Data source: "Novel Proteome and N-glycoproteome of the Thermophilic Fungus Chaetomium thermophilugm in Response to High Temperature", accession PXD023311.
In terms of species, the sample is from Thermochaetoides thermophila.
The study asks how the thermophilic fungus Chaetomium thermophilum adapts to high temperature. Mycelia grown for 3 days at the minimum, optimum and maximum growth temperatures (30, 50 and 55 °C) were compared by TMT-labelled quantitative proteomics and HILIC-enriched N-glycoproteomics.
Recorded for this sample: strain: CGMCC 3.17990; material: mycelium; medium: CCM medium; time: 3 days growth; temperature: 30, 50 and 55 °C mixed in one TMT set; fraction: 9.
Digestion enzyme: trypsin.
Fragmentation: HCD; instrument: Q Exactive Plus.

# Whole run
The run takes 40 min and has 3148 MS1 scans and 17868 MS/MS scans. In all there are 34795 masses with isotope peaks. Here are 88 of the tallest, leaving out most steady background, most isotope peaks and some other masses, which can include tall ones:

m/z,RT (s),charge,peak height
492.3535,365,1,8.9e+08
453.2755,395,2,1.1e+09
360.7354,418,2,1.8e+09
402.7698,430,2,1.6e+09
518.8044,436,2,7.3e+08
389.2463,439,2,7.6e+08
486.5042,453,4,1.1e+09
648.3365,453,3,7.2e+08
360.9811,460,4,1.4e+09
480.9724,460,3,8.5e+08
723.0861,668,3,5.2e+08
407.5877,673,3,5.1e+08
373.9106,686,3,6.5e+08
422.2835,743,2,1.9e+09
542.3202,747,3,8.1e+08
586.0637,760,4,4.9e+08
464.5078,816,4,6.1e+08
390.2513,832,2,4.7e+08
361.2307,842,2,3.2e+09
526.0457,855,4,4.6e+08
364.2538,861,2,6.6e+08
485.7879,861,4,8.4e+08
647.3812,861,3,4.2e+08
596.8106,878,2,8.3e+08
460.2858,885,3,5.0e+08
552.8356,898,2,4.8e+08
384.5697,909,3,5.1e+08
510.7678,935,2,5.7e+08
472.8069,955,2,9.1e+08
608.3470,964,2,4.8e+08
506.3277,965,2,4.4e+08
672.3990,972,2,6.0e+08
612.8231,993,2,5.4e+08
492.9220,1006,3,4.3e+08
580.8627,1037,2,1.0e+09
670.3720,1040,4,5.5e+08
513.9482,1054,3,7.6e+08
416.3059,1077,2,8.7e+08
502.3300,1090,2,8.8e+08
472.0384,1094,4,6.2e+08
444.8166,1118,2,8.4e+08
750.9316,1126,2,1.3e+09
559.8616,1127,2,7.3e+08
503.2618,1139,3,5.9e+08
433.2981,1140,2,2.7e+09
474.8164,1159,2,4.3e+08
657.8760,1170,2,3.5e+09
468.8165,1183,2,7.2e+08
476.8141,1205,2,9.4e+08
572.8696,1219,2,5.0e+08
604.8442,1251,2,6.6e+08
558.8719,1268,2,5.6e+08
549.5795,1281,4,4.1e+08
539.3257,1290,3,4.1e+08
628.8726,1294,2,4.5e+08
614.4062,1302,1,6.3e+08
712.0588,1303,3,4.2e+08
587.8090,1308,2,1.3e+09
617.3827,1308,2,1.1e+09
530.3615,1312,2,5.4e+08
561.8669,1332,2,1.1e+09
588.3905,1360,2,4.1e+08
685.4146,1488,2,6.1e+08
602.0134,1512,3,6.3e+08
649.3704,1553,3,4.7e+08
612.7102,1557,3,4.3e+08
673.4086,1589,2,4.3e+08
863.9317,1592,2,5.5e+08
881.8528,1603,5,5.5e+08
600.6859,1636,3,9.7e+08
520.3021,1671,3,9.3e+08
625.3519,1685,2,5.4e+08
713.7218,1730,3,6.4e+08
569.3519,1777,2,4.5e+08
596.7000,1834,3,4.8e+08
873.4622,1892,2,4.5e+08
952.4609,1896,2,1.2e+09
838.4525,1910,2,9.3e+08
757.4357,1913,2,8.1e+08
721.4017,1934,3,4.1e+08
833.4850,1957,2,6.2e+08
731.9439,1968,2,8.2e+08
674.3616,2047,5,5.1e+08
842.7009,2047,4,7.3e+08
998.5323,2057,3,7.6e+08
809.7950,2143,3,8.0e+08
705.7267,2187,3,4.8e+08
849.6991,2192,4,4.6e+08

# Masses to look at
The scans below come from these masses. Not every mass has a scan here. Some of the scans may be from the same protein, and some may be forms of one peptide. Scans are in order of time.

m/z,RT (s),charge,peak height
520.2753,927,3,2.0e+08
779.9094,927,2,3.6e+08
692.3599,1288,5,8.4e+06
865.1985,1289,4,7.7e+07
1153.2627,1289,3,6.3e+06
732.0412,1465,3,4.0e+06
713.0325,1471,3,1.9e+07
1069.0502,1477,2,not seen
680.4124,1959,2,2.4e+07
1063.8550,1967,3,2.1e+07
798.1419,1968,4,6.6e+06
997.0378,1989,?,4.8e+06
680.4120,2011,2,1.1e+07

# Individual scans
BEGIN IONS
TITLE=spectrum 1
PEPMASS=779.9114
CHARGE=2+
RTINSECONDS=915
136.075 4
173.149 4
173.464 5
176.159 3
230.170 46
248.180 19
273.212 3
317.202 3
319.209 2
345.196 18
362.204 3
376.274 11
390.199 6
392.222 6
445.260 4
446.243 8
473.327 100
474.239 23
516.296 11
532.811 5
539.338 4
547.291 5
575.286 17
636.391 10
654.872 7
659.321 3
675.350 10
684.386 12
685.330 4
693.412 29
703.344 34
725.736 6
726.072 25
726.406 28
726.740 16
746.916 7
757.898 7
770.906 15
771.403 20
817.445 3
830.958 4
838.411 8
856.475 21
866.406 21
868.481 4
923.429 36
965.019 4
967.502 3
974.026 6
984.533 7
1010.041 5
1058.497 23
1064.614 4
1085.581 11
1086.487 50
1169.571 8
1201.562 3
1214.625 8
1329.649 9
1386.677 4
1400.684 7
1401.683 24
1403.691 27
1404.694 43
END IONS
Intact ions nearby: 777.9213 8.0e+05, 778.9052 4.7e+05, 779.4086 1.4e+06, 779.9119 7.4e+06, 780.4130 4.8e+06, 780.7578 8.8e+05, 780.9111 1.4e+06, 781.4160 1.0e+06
Assignments:
136.075,Y immonium
230.170,tag ion
317.202,a1
345.196,b1
376.274,y1
446.243,a2
473.327,y2
474.239,b2
547.291,a3
575.286,b3
636.391,y3
675.350,a4
685.330,b4-H2O
693.412,y4
703.344,b4
770.906,parent-H2O²⁺
771.403,parent-NH3²⁺
838.411,a5
856.475,y5
866.406,b5
923.429,b6
967.502,y6-NH3
984.533,y6
1058.497,a7
1085.581,y7
1086.487,b7
1214.625,y8
Ranking:
* (+229.16)-DETQYGYPK(+229.16) (0.99)
Protein: Putative guanine nucleotide-binding protein (CTHT_0047160, G0S9U0, Chaetomium thermophilum)

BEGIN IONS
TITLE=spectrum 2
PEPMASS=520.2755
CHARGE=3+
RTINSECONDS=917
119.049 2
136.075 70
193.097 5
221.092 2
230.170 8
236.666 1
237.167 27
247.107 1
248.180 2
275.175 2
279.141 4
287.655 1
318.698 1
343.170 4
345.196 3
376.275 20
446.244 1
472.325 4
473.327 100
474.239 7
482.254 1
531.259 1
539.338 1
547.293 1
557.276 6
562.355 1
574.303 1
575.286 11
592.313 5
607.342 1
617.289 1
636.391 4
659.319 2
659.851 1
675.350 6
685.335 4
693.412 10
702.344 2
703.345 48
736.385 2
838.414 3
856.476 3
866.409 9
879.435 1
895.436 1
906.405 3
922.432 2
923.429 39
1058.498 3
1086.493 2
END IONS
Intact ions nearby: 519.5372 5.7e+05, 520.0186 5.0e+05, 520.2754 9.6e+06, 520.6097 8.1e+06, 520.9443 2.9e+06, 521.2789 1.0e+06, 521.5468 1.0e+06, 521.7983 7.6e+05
The same neutral mass as scan 1, in a different charge state and at about the same time. Shared peaks include scan 1's b5, b6, b7, y1, y2, y3, y4 and y5.
Assignments:
136.075,Y immonium
193.097,internal YG-CO
221.092,internal YG
230.170,tag ion
237.167,y2²⁺
318.698,y3²⁺
345.196,b1
376.275,y1
446.244,a2
473.327,y2
474.239,b2
547.293,a3
557.276,b3-H2O
575.286,b3
636.391,y3
675.350,a4
685.335,b4-H2O
693.412,y4
703.345,b4
838.414,a5
856.476,y5
866.409,b5
895.436,a6
906.405,b6-NH3
923.429,b6
1058.498,a7
1086.493,b7
Ranking:
* (+229.16)-DETQYGYPK(+229.16) (0.99)
Protein: Putative guanine nucleotide-binding protein (CTHT_0047160, G0S9U0, Chaetomium thermophilum)

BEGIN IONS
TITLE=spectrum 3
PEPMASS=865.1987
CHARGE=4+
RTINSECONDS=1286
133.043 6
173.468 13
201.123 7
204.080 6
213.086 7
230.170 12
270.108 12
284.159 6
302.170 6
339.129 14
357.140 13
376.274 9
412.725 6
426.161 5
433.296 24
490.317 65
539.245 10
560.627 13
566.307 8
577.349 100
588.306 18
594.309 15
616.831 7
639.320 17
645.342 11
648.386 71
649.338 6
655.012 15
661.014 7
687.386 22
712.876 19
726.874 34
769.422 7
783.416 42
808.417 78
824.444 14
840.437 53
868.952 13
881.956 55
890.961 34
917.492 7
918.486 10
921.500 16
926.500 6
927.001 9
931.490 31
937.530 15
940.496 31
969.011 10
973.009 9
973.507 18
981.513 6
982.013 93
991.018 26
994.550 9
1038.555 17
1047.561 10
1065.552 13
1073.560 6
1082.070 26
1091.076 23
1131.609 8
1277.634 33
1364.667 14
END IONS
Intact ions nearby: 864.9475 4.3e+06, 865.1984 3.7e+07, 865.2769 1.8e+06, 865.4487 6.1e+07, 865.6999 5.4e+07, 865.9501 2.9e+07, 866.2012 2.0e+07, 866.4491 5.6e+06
Assignments:
133.043,C(cam) immonium
201.123,internal TV
213.086,internal PD
230.170,tag ion
270.108,internal PDG
284.159,internal TVT-H2O
302.170,internal TVT
357.140,internal SPDG
376.274,y1
412.725,b5²⁺
433.296,y2
490.317,y3
560.627,b13³⁺
566.307,b8²⁺
577.349,y4
594.309,b14³⁺
616.831,b9²⁺
639.320,y11²⁺
645.342,b10²⁺
648.386,y5
661.014,b16³⁺
687.386,b4
726.874,b11²⁺
783.416,b12²⁺
808.417,y6
824.444,b5
840.437,b13²⁺
881.956,b14-H2O²⁺
890.961,b14²⁺
921.500,y7
931.490,b15-H2O²⁺
937.530,b6
940.496,b15²⁺
982.013,b16-H2O²⁺
991.018,b16²⁺
994.550,b7
1038.555,b17-H2O²⁺
1047.561,b17²⁺
1065.552,y9
1082.070,b18-H2O²⁺
1091.076,b18²⁺
1131.609,b8
1277.634,y11
1364.667,y12
Ranking:
* (+229.16)-LQTDHIGHTGYINTVTISPDGSLC(+57.02)ASGGK(+229.16) (0.99)
Protein: Putative guanine nucleotide-binding protein (CTHT_0047160, G0S9U0, Chaetomium thermophilum)

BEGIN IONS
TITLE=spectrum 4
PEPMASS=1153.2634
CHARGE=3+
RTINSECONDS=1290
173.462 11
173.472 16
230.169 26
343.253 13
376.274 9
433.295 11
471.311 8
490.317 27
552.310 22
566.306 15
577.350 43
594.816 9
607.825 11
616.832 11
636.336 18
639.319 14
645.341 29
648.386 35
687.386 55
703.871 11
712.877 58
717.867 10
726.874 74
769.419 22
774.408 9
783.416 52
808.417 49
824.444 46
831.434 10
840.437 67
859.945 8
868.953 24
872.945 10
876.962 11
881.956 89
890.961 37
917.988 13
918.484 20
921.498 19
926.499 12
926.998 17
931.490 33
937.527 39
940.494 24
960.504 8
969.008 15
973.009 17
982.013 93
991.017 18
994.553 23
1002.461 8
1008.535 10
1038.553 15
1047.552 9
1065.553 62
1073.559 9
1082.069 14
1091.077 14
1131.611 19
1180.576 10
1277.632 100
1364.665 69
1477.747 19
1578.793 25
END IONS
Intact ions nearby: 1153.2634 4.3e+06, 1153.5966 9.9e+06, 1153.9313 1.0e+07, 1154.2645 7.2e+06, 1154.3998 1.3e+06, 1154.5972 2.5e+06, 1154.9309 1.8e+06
Same neutral mass as scan 3, in a different charge state and at about the same time. The peaks in common include scan 3's y4, y5, y6, y7, y9, y11, y11²⁺ and y12.
Assignments:
230.169,tag ion
343.253,b1
376.274,y1
433.295,y2
471.311,b2
490.317,y3
566.306,b8²⁺
577.350,y4
607.825,b9-H2O²⁺
616.832,b9²⁺
636.336,b10-H2O²⁺
639.319,y11²⁺
645.341,b10²⁺
648.386,y5
687.386,b4
717.867,b11-H2O²⁺
726.874,b11²⁺
774.408,b12-H2O²⁺
783.416,b12²⁺
808.417,y6
824.444,b5
831.434,b13-H2O²⁺
840.437,b13²⁺
881.956,b14-H2O²⁺
890.961,b14²⁺
921.498,y7
931.490,b15-H2O²⁺
937.527,b6
940.494,b15²⁺
982.013,b16-H2O²⁺
991.017,b16²⁺
994.553,b7
1008.535,y8
1038.553,b17-H2O²⁺
1047.552,b17²⁺
1065.553,y9
1082.069,b18-H2O²⁺
1091.077,b18²⁺
1131.611,b8
1180.576,y10
1277.632,y11
1364.665,y12
1477.747,y13
1578.793,y14
Ranking:
* (+229.16)-LQTDHIGHTGYINTVTISPDGSLC(+57.02)ASGGK(+229.16) (0.99)
Protein: Putative guanine nucleotide-binding protein (CTHT_0047160, G0S9U0, Chaetomium thermophilum)

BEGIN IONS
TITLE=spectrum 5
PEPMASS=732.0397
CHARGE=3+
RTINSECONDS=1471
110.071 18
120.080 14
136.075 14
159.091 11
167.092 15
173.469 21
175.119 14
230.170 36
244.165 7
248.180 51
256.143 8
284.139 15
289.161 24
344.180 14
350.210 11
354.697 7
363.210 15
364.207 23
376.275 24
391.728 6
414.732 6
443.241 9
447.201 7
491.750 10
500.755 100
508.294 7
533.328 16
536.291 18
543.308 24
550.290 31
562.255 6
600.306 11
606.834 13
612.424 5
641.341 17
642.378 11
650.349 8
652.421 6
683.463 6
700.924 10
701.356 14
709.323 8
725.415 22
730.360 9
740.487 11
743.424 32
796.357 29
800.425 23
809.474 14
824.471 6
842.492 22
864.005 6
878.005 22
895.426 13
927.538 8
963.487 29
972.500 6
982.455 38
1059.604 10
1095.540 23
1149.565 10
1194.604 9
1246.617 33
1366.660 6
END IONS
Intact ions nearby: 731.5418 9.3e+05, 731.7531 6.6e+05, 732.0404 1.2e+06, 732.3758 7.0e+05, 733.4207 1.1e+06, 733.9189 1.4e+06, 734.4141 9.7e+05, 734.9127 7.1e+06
Assignments:
110.071,H immonium
120.080,F immonium
175.119,y1
230.170,tag ion
289.161,y2
364.207,b4²⁺
414.732,b5²⁺
443.241,b6²⁺
491.750,b7-H2O²⁺
500.755,b7²⁺
533.328,b3
550.290,b8²⁺
562.255,y5
606.834,b9²⁺
641.341,b10-H2O²⁺
650.349,b10²⁺
709.323,y6
796.357,y7
895.426,y8
982.455,y9
1095.540,y10
1194.604,y11
1366.660,y13
Ranking:
* (+229.16)-FVGH(+57.02)TGDVLSVSFSADNR (0.70)
Protein: Putative guanine nucleotide-binding protein (CTHT_0047160, G0S9U0, Chaetomium thermophilum), if the peptide is right

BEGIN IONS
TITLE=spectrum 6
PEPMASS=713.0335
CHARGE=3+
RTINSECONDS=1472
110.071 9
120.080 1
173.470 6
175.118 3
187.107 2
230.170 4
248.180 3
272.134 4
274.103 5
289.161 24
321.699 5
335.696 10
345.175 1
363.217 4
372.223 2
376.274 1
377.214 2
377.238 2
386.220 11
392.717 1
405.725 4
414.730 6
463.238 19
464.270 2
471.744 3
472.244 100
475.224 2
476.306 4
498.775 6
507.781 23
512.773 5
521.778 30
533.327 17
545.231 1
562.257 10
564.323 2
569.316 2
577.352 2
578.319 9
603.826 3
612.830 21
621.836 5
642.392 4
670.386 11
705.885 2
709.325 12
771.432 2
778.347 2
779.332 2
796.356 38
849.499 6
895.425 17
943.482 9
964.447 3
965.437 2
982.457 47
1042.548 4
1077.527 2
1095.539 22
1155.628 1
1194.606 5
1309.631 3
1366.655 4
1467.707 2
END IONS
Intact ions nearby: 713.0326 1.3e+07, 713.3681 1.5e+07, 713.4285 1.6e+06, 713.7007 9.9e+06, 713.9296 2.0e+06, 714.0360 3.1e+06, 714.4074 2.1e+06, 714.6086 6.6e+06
Assignments:
110.071,H immonium
120.080,F immonium
175.118,y1
187.107,internal SV
230.170,tag ion
272.134,y2-NH3
274.103,internal TGD
289.161,y2
335.696,b4²⁺
377.214,b5-H2O²⁺
377.238,b1
386.220,b5²⁺
405.725,b6-H2O²⁺
414.730,b6²⁺
463.238,b7-H2O²⁺
472.244,b7²⁺
475.224,y4
476.306,b2
512.773,b8-H2O²⁺
521.778,b8²⁺
533.327,b3
545.231,y5-NH3
562.257,y5
569.316,b9-H2O²⁺
578.319,b9²⁺
612.830,b10-H2O²⁺
621.836,b10²⁺
642.392,a4
670.386,b4
705.885,b12-H2O²⁺
709.325,y6
771.432,b5
778.347,y7-H2O
779.332,y7-NH3
796.356,y7
895.425,y8
943.482,b7
964.447,y9-H2O
965.437,y9-NH3
982.457,y9
1042.548,b8
1077.527,y10-H2O
1095.539,y10
1155.628,b9
1194.606,y11
1309.631,y12
1366.655,y13
1467.707,y14
Ranking:
* (+229.16)-FVGHTGDVLSVSFSADNR (0.99)
Protein: Putative guanine nucleotide-binding protein (CTHT_0047160, G0S9U0, Chaetomium thermophilum)

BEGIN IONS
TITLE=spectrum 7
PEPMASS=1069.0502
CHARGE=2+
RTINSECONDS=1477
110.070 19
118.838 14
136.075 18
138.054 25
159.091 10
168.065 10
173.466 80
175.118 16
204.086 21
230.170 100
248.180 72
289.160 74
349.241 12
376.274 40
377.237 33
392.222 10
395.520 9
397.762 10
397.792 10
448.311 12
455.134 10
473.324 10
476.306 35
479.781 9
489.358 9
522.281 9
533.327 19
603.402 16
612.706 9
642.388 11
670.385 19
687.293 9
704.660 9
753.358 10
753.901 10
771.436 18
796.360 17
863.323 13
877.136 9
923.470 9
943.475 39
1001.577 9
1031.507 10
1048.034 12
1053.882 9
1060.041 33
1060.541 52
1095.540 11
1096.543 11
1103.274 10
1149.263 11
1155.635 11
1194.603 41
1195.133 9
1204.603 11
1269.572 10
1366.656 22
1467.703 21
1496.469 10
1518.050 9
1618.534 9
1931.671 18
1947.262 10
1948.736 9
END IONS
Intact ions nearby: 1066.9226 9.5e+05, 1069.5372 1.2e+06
The same neutral mass as scan 6, at another charge and at about the same time. The peaks in common include that scan's b9, y1, y2, y7, y10, y11, y13 and y14.
Assignments:
110.070,H immonium
175.118,y1
230.170,tag ion
289.160,y2
349.241,a1
377.237,b1
448.311,a2
476.306,b2
533.327,b3
642.388,a4
670.385,b4
771.436,b5
796.360,y7
943.475,b7
1060.041,parent-H2O²⁺
1060.541,parent-NH3²⁺
1095.540,y10
1096.543,y10 M+1
1155.635,b9
1194.603,y11
1366.656,y13
1467.703,y14
Ranking:
* (+229.16)-FVGHTGDVLSVSFSADNR (0.99)
Protein: Putative guanine nucleotide-binding protein (CTHT_0047160, G0S9U0, Chaetomium thermophilum)

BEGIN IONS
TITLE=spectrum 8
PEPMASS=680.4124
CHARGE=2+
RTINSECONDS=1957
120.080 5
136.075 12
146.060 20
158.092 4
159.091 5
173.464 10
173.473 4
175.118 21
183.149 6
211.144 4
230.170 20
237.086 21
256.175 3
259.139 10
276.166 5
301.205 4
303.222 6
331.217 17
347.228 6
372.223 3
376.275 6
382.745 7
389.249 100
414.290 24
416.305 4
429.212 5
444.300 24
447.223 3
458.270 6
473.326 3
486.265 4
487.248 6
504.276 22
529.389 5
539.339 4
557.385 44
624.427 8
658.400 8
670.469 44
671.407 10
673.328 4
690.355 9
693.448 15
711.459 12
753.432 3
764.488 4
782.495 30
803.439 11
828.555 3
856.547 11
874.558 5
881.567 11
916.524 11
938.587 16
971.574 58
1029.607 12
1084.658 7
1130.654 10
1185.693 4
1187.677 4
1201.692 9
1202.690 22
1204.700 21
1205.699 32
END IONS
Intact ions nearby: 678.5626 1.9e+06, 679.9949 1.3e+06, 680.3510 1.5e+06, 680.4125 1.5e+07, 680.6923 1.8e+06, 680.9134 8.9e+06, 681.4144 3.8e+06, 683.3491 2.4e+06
Assignments:
158.092,y1-NH3
159.091,W immonium
175.118,y1
230.170,tag ion
259.139,y2-NH3
276.166,y2
303.222,a1
331.217,b1
372.223,y3-NH3
389.249,y3
416.305,a2
444.300,b2
486.265,y4-H2O
487.248,y4-NH3
504.276,y4
529.389,a3
557.385,b3
670.469,b4
671.407,parent-H2O²⁺
673.328,y5-NH3
690.355,y5
803.439,y6
828.555,a5
856.547,b5
916.524,y7
971.574,b6
1029.607,y8
1084.658,b7
Ranking:
* (+229.16)-TLIIWN(+0.98)LTR (0.99)
Protein: Putative guanine nucleotide-binding protein (CTHT_0047160, G0S9U0, Chaetomium thermophilum)

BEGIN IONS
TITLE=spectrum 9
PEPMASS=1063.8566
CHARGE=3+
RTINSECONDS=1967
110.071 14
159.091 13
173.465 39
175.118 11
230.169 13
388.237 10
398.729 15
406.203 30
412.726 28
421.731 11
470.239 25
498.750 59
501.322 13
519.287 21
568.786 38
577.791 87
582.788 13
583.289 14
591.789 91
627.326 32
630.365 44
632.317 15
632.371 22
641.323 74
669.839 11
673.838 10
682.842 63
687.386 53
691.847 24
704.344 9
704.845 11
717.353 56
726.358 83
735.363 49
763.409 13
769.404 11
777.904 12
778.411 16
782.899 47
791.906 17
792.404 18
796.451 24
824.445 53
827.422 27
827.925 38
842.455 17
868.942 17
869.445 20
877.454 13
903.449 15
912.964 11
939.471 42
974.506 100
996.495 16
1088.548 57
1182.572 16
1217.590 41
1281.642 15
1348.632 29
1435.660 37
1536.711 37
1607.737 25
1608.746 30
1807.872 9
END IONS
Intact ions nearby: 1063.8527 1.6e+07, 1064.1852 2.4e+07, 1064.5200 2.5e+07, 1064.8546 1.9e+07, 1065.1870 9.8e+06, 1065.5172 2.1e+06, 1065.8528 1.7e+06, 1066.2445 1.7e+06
Assignments:
110.071,H immonium
159.091,W immonium
175.118,y1
230.169,tag ion
388.237,b2
406.203,y4
412.726,b6²⁺
470.239,b7²⁺
498.750,b8²⁺
501.322,b3
519.287,y5
582.788,b9-H2O²⁺
583.289,b9-H2O²⁺ M+1
591.789,b9²⁺
630.365,b4
632.317,b10-H2O²⁺
632.371,y6
641.323,b10²⁺
682.842,b11-H2O²⁺
687.386,b5
691.847,b11²⁺
726.358,b12-H2O²⁺
735.363,b12²⁺
763.409,y7
782.899,b13-H2O²⁺
791.906,b13²⁺
792.404,b13²⁺ M+1
796.451,a6
824.445,b6
827.422,b14²⁺
827.925,b14²⁺ M+1
868.942,b15-H2O²⁺
869.445,b15-H2O²⁺ M+1
877.454,y8
939.471,b7
974.506,y9
996.495,b8
1088.548,y10
1182.572,b9
1217.590,y11
1281.642,b10
1348.632,y12
1435.660,y13
1536.711,y14
1607.737,y15
1608.746,y15 M+1
1807.872,y17
Ranking:
* (+229.16)-GTLEGHN(+0.98)GWVTSLATSMENPNMLLSGSR (0.99)
Protein: Putative guanine nucleotide-binding protein (CTHT_0047160, G0S9U0, Chaetomium thermophilum)

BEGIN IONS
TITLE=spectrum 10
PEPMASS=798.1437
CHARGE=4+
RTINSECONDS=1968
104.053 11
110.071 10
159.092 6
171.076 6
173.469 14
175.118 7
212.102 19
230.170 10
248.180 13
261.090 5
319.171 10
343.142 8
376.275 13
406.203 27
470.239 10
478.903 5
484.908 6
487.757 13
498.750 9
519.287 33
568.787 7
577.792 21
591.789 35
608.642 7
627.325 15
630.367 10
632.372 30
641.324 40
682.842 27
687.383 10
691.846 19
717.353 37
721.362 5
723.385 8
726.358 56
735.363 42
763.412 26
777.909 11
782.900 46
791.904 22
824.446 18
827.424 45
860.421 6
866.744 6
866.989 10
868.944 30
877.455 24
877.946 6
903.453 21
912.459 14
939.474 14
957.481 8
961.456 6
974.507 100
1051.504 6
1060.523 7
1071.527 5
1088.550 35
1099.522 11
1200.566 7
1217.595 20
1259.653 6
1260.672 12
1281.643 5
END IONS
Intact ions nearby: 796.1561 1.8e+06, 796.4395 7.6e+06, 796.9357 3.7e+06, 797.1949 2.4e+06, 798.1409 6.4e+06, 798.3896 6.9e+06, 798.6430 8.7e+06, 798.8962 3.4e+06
The same neutral mass as scan 9, at another charge and at about the same time. Recurring here: that scan's y4, y5, y6, y7, y8, y9, y10 and y11.
Assignments:
104.053,M immonium
110.071,H immonium
159.092,W immonium
175.118,y1
212.102,internal NP
230.170,tag ion
261.090,internal ME
319.171,y3
343.142,internal PNM
406.203,y4
470.239,b7²⁺
487.757,y9²⁺
498.750,b8²⁺
519.287,y5
591.789,b9²⁺
630.367,b4
632.372,y6
641.324,b10²⁺
682.842,b11-H2O²⁺
687.383,b5
691.846,b11²⁺
726.358,b12-H2O²⁺
735.363,b12²⁺
763.412,y7
782.900,b13-H2O²⁺
791.904,b13²⁺
824.446,b6
827.424,b14²⁺
860.421,y8-NH3
868.944,b15-H2O²⁺
877.455,y8
877.946,b15²⁺
912.459,b16-H2O²⁺
939.474,b7
957.481,y9-NH3
974.507,y9
1051.504,b18²⁺
1071.527,y10-NH3
1088.550,y10
1099.522,b19-H2O²⁺
1200.566,y11-NH3
1217.595,y11
1281.643,b10
Ranking:
* (+229.16)-GTLEGHN(+0.98)GWVTSLATSMENPNMLLSGSR (0.99)
Protein: Putative guanine nucleotide-binding protein (CTHT_0047160, G0S9U0, Chaetomium thermophilum)

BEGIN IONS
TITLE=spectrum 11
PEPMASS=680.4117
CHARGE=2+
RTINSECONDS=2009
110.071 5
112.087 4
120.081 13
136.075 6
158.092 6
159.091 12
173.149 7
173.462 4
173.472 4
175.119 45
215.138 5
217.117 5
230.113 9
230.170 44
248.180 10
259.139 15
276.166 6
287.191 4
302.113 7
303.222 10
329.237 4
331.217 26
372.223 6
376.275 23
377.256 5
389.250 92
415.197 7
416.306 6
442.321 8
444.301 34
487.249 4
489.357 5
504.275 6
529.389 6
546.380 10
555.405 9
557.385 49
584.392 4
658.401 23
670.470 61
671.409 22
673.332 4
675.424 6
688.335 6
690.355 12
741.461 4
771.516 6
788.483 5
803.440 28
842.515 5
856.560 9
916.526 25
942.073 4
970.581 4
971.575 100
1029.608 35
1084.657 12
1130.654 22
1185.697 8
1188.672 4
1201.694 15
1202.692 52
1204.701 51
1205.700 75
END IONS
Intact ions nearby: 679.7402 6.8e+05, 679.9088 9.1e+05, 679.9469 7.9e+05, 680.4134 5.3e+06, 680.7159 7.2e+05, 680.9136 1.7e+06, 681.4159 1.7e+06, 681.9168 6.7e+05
Same precursor as scan 8. Shared peaks include that scan's y1, y2, y3, y4, y5, y6, y7 and y8.
Assignments:
112.087,R-NH3 immonium
158.092,y1-NH3
159.091,W immonium
175.119,y1
215.138,internal LT
230.170,tag ion
259.139,y2-NH3
276.166,y2
302.113,internal WN(+0.98)
303.222,a1
331.217,b1
372.223,y3-NH3
389.250,y3
415.197,internal IWN(+0.98)
416.306,a2
444.301,b2
487.249,y4-NH3
504.275,y4
529.389,a3
557.385,b3
670.470,b4
671.409,parent-H2O²⁺
673.332,y5-NH3
690.355,y5
803.440,y6
916.526,y7
971.575,b6
1029.608,y8
1084.657,b7
1185.697,b8
Ranking:
* (+229.16)-TLIIWN(+0.98)LTR (0.99)
Protein: Putative guanine nucleotide-binding protein (CTHT_0047160, G0S9U0, Chaetomium thermophilum)

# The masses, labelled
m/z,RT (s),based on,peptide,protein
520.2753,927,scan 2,(+229.16)-DETQYGYPK(+229.16),Putative guanine nucleotide-binding protein (G0S9U0)
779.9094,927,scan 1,(+229.16)-DETQYGYPK(+229.16),Putative guanine nucleotide-binding protein (G0S9U0)
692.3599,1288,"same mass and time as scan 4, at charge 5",(+229.16)-LQTDHIGHTGYINTVTISPDGSLC(+57.02)ASGGK(+229.16),Putative guanine nucleotide-binding protein (G0S9U0)
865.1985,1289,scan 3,(+229.16)-LQTDHIGHTGYINTVTISPDGSLC(+57.02)ASGGK(+229.16),Putative guanine nucleotide-binding protein (G0S9U0)
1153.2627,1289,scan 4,(+229.16)-LQTDHIGHTGYINTVTISPDGSLC(+57.02)ASGGK(+229.16),Putative guanine nucleotide-binding protein (G0S9U0)
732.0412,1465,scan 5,(+229.16)-FVGH(+57.02)TGDVLSVSFSADNR (uncertain),"Putative guanine nucleotide-binding protein (G0S9U0), if the peptide is right"
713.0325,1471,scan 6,(+229.16)-FVGHTGDVLSVSFSADNR,Putative guanine nucleotide-binding protein (G0S9U0)
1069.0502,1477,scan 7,(+229.16)-FVGHTGDVLSVSFSADNR,Putative guanine nucleotide-binding protein (G0S9U0)
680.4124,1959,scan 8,(+229.16)-TLIIWN(+0.98)LTR,Putative guanine nucleotide-binding protein (G0S9U0)
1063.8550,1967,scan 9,(+229.16)-GTLEGHN(+0.98)GWVTSLATSMENPNMLLSGSR,Putative guanine nucleotide-binding protein (G0S9U0)
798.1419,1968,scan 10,(+229.16)-GTLEGHN(+0.98)GWVTSLATSMENPNMLLSGSR,Putative guanine nucleotide-binding protein (G0S9U0)
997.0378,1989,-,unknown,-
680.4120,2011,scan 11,(+229.16)-TLIIWN(+0.98)LTR,Putative guanine nucleotide-binding protein (G0S9U0)

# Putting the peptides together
- Scans 1, 2, 3, 4, 6, 7, 8, 9, 10 and 11: 5 peptides of Putative guanine nucleotide-binding protein (CTHT_0047160, G0S9U0, Chaetomium thermophilum). These scans cover residues 9-36, 39-56, 101-118 and 184-212 of its 316 residues. Scan 5 may belong here too.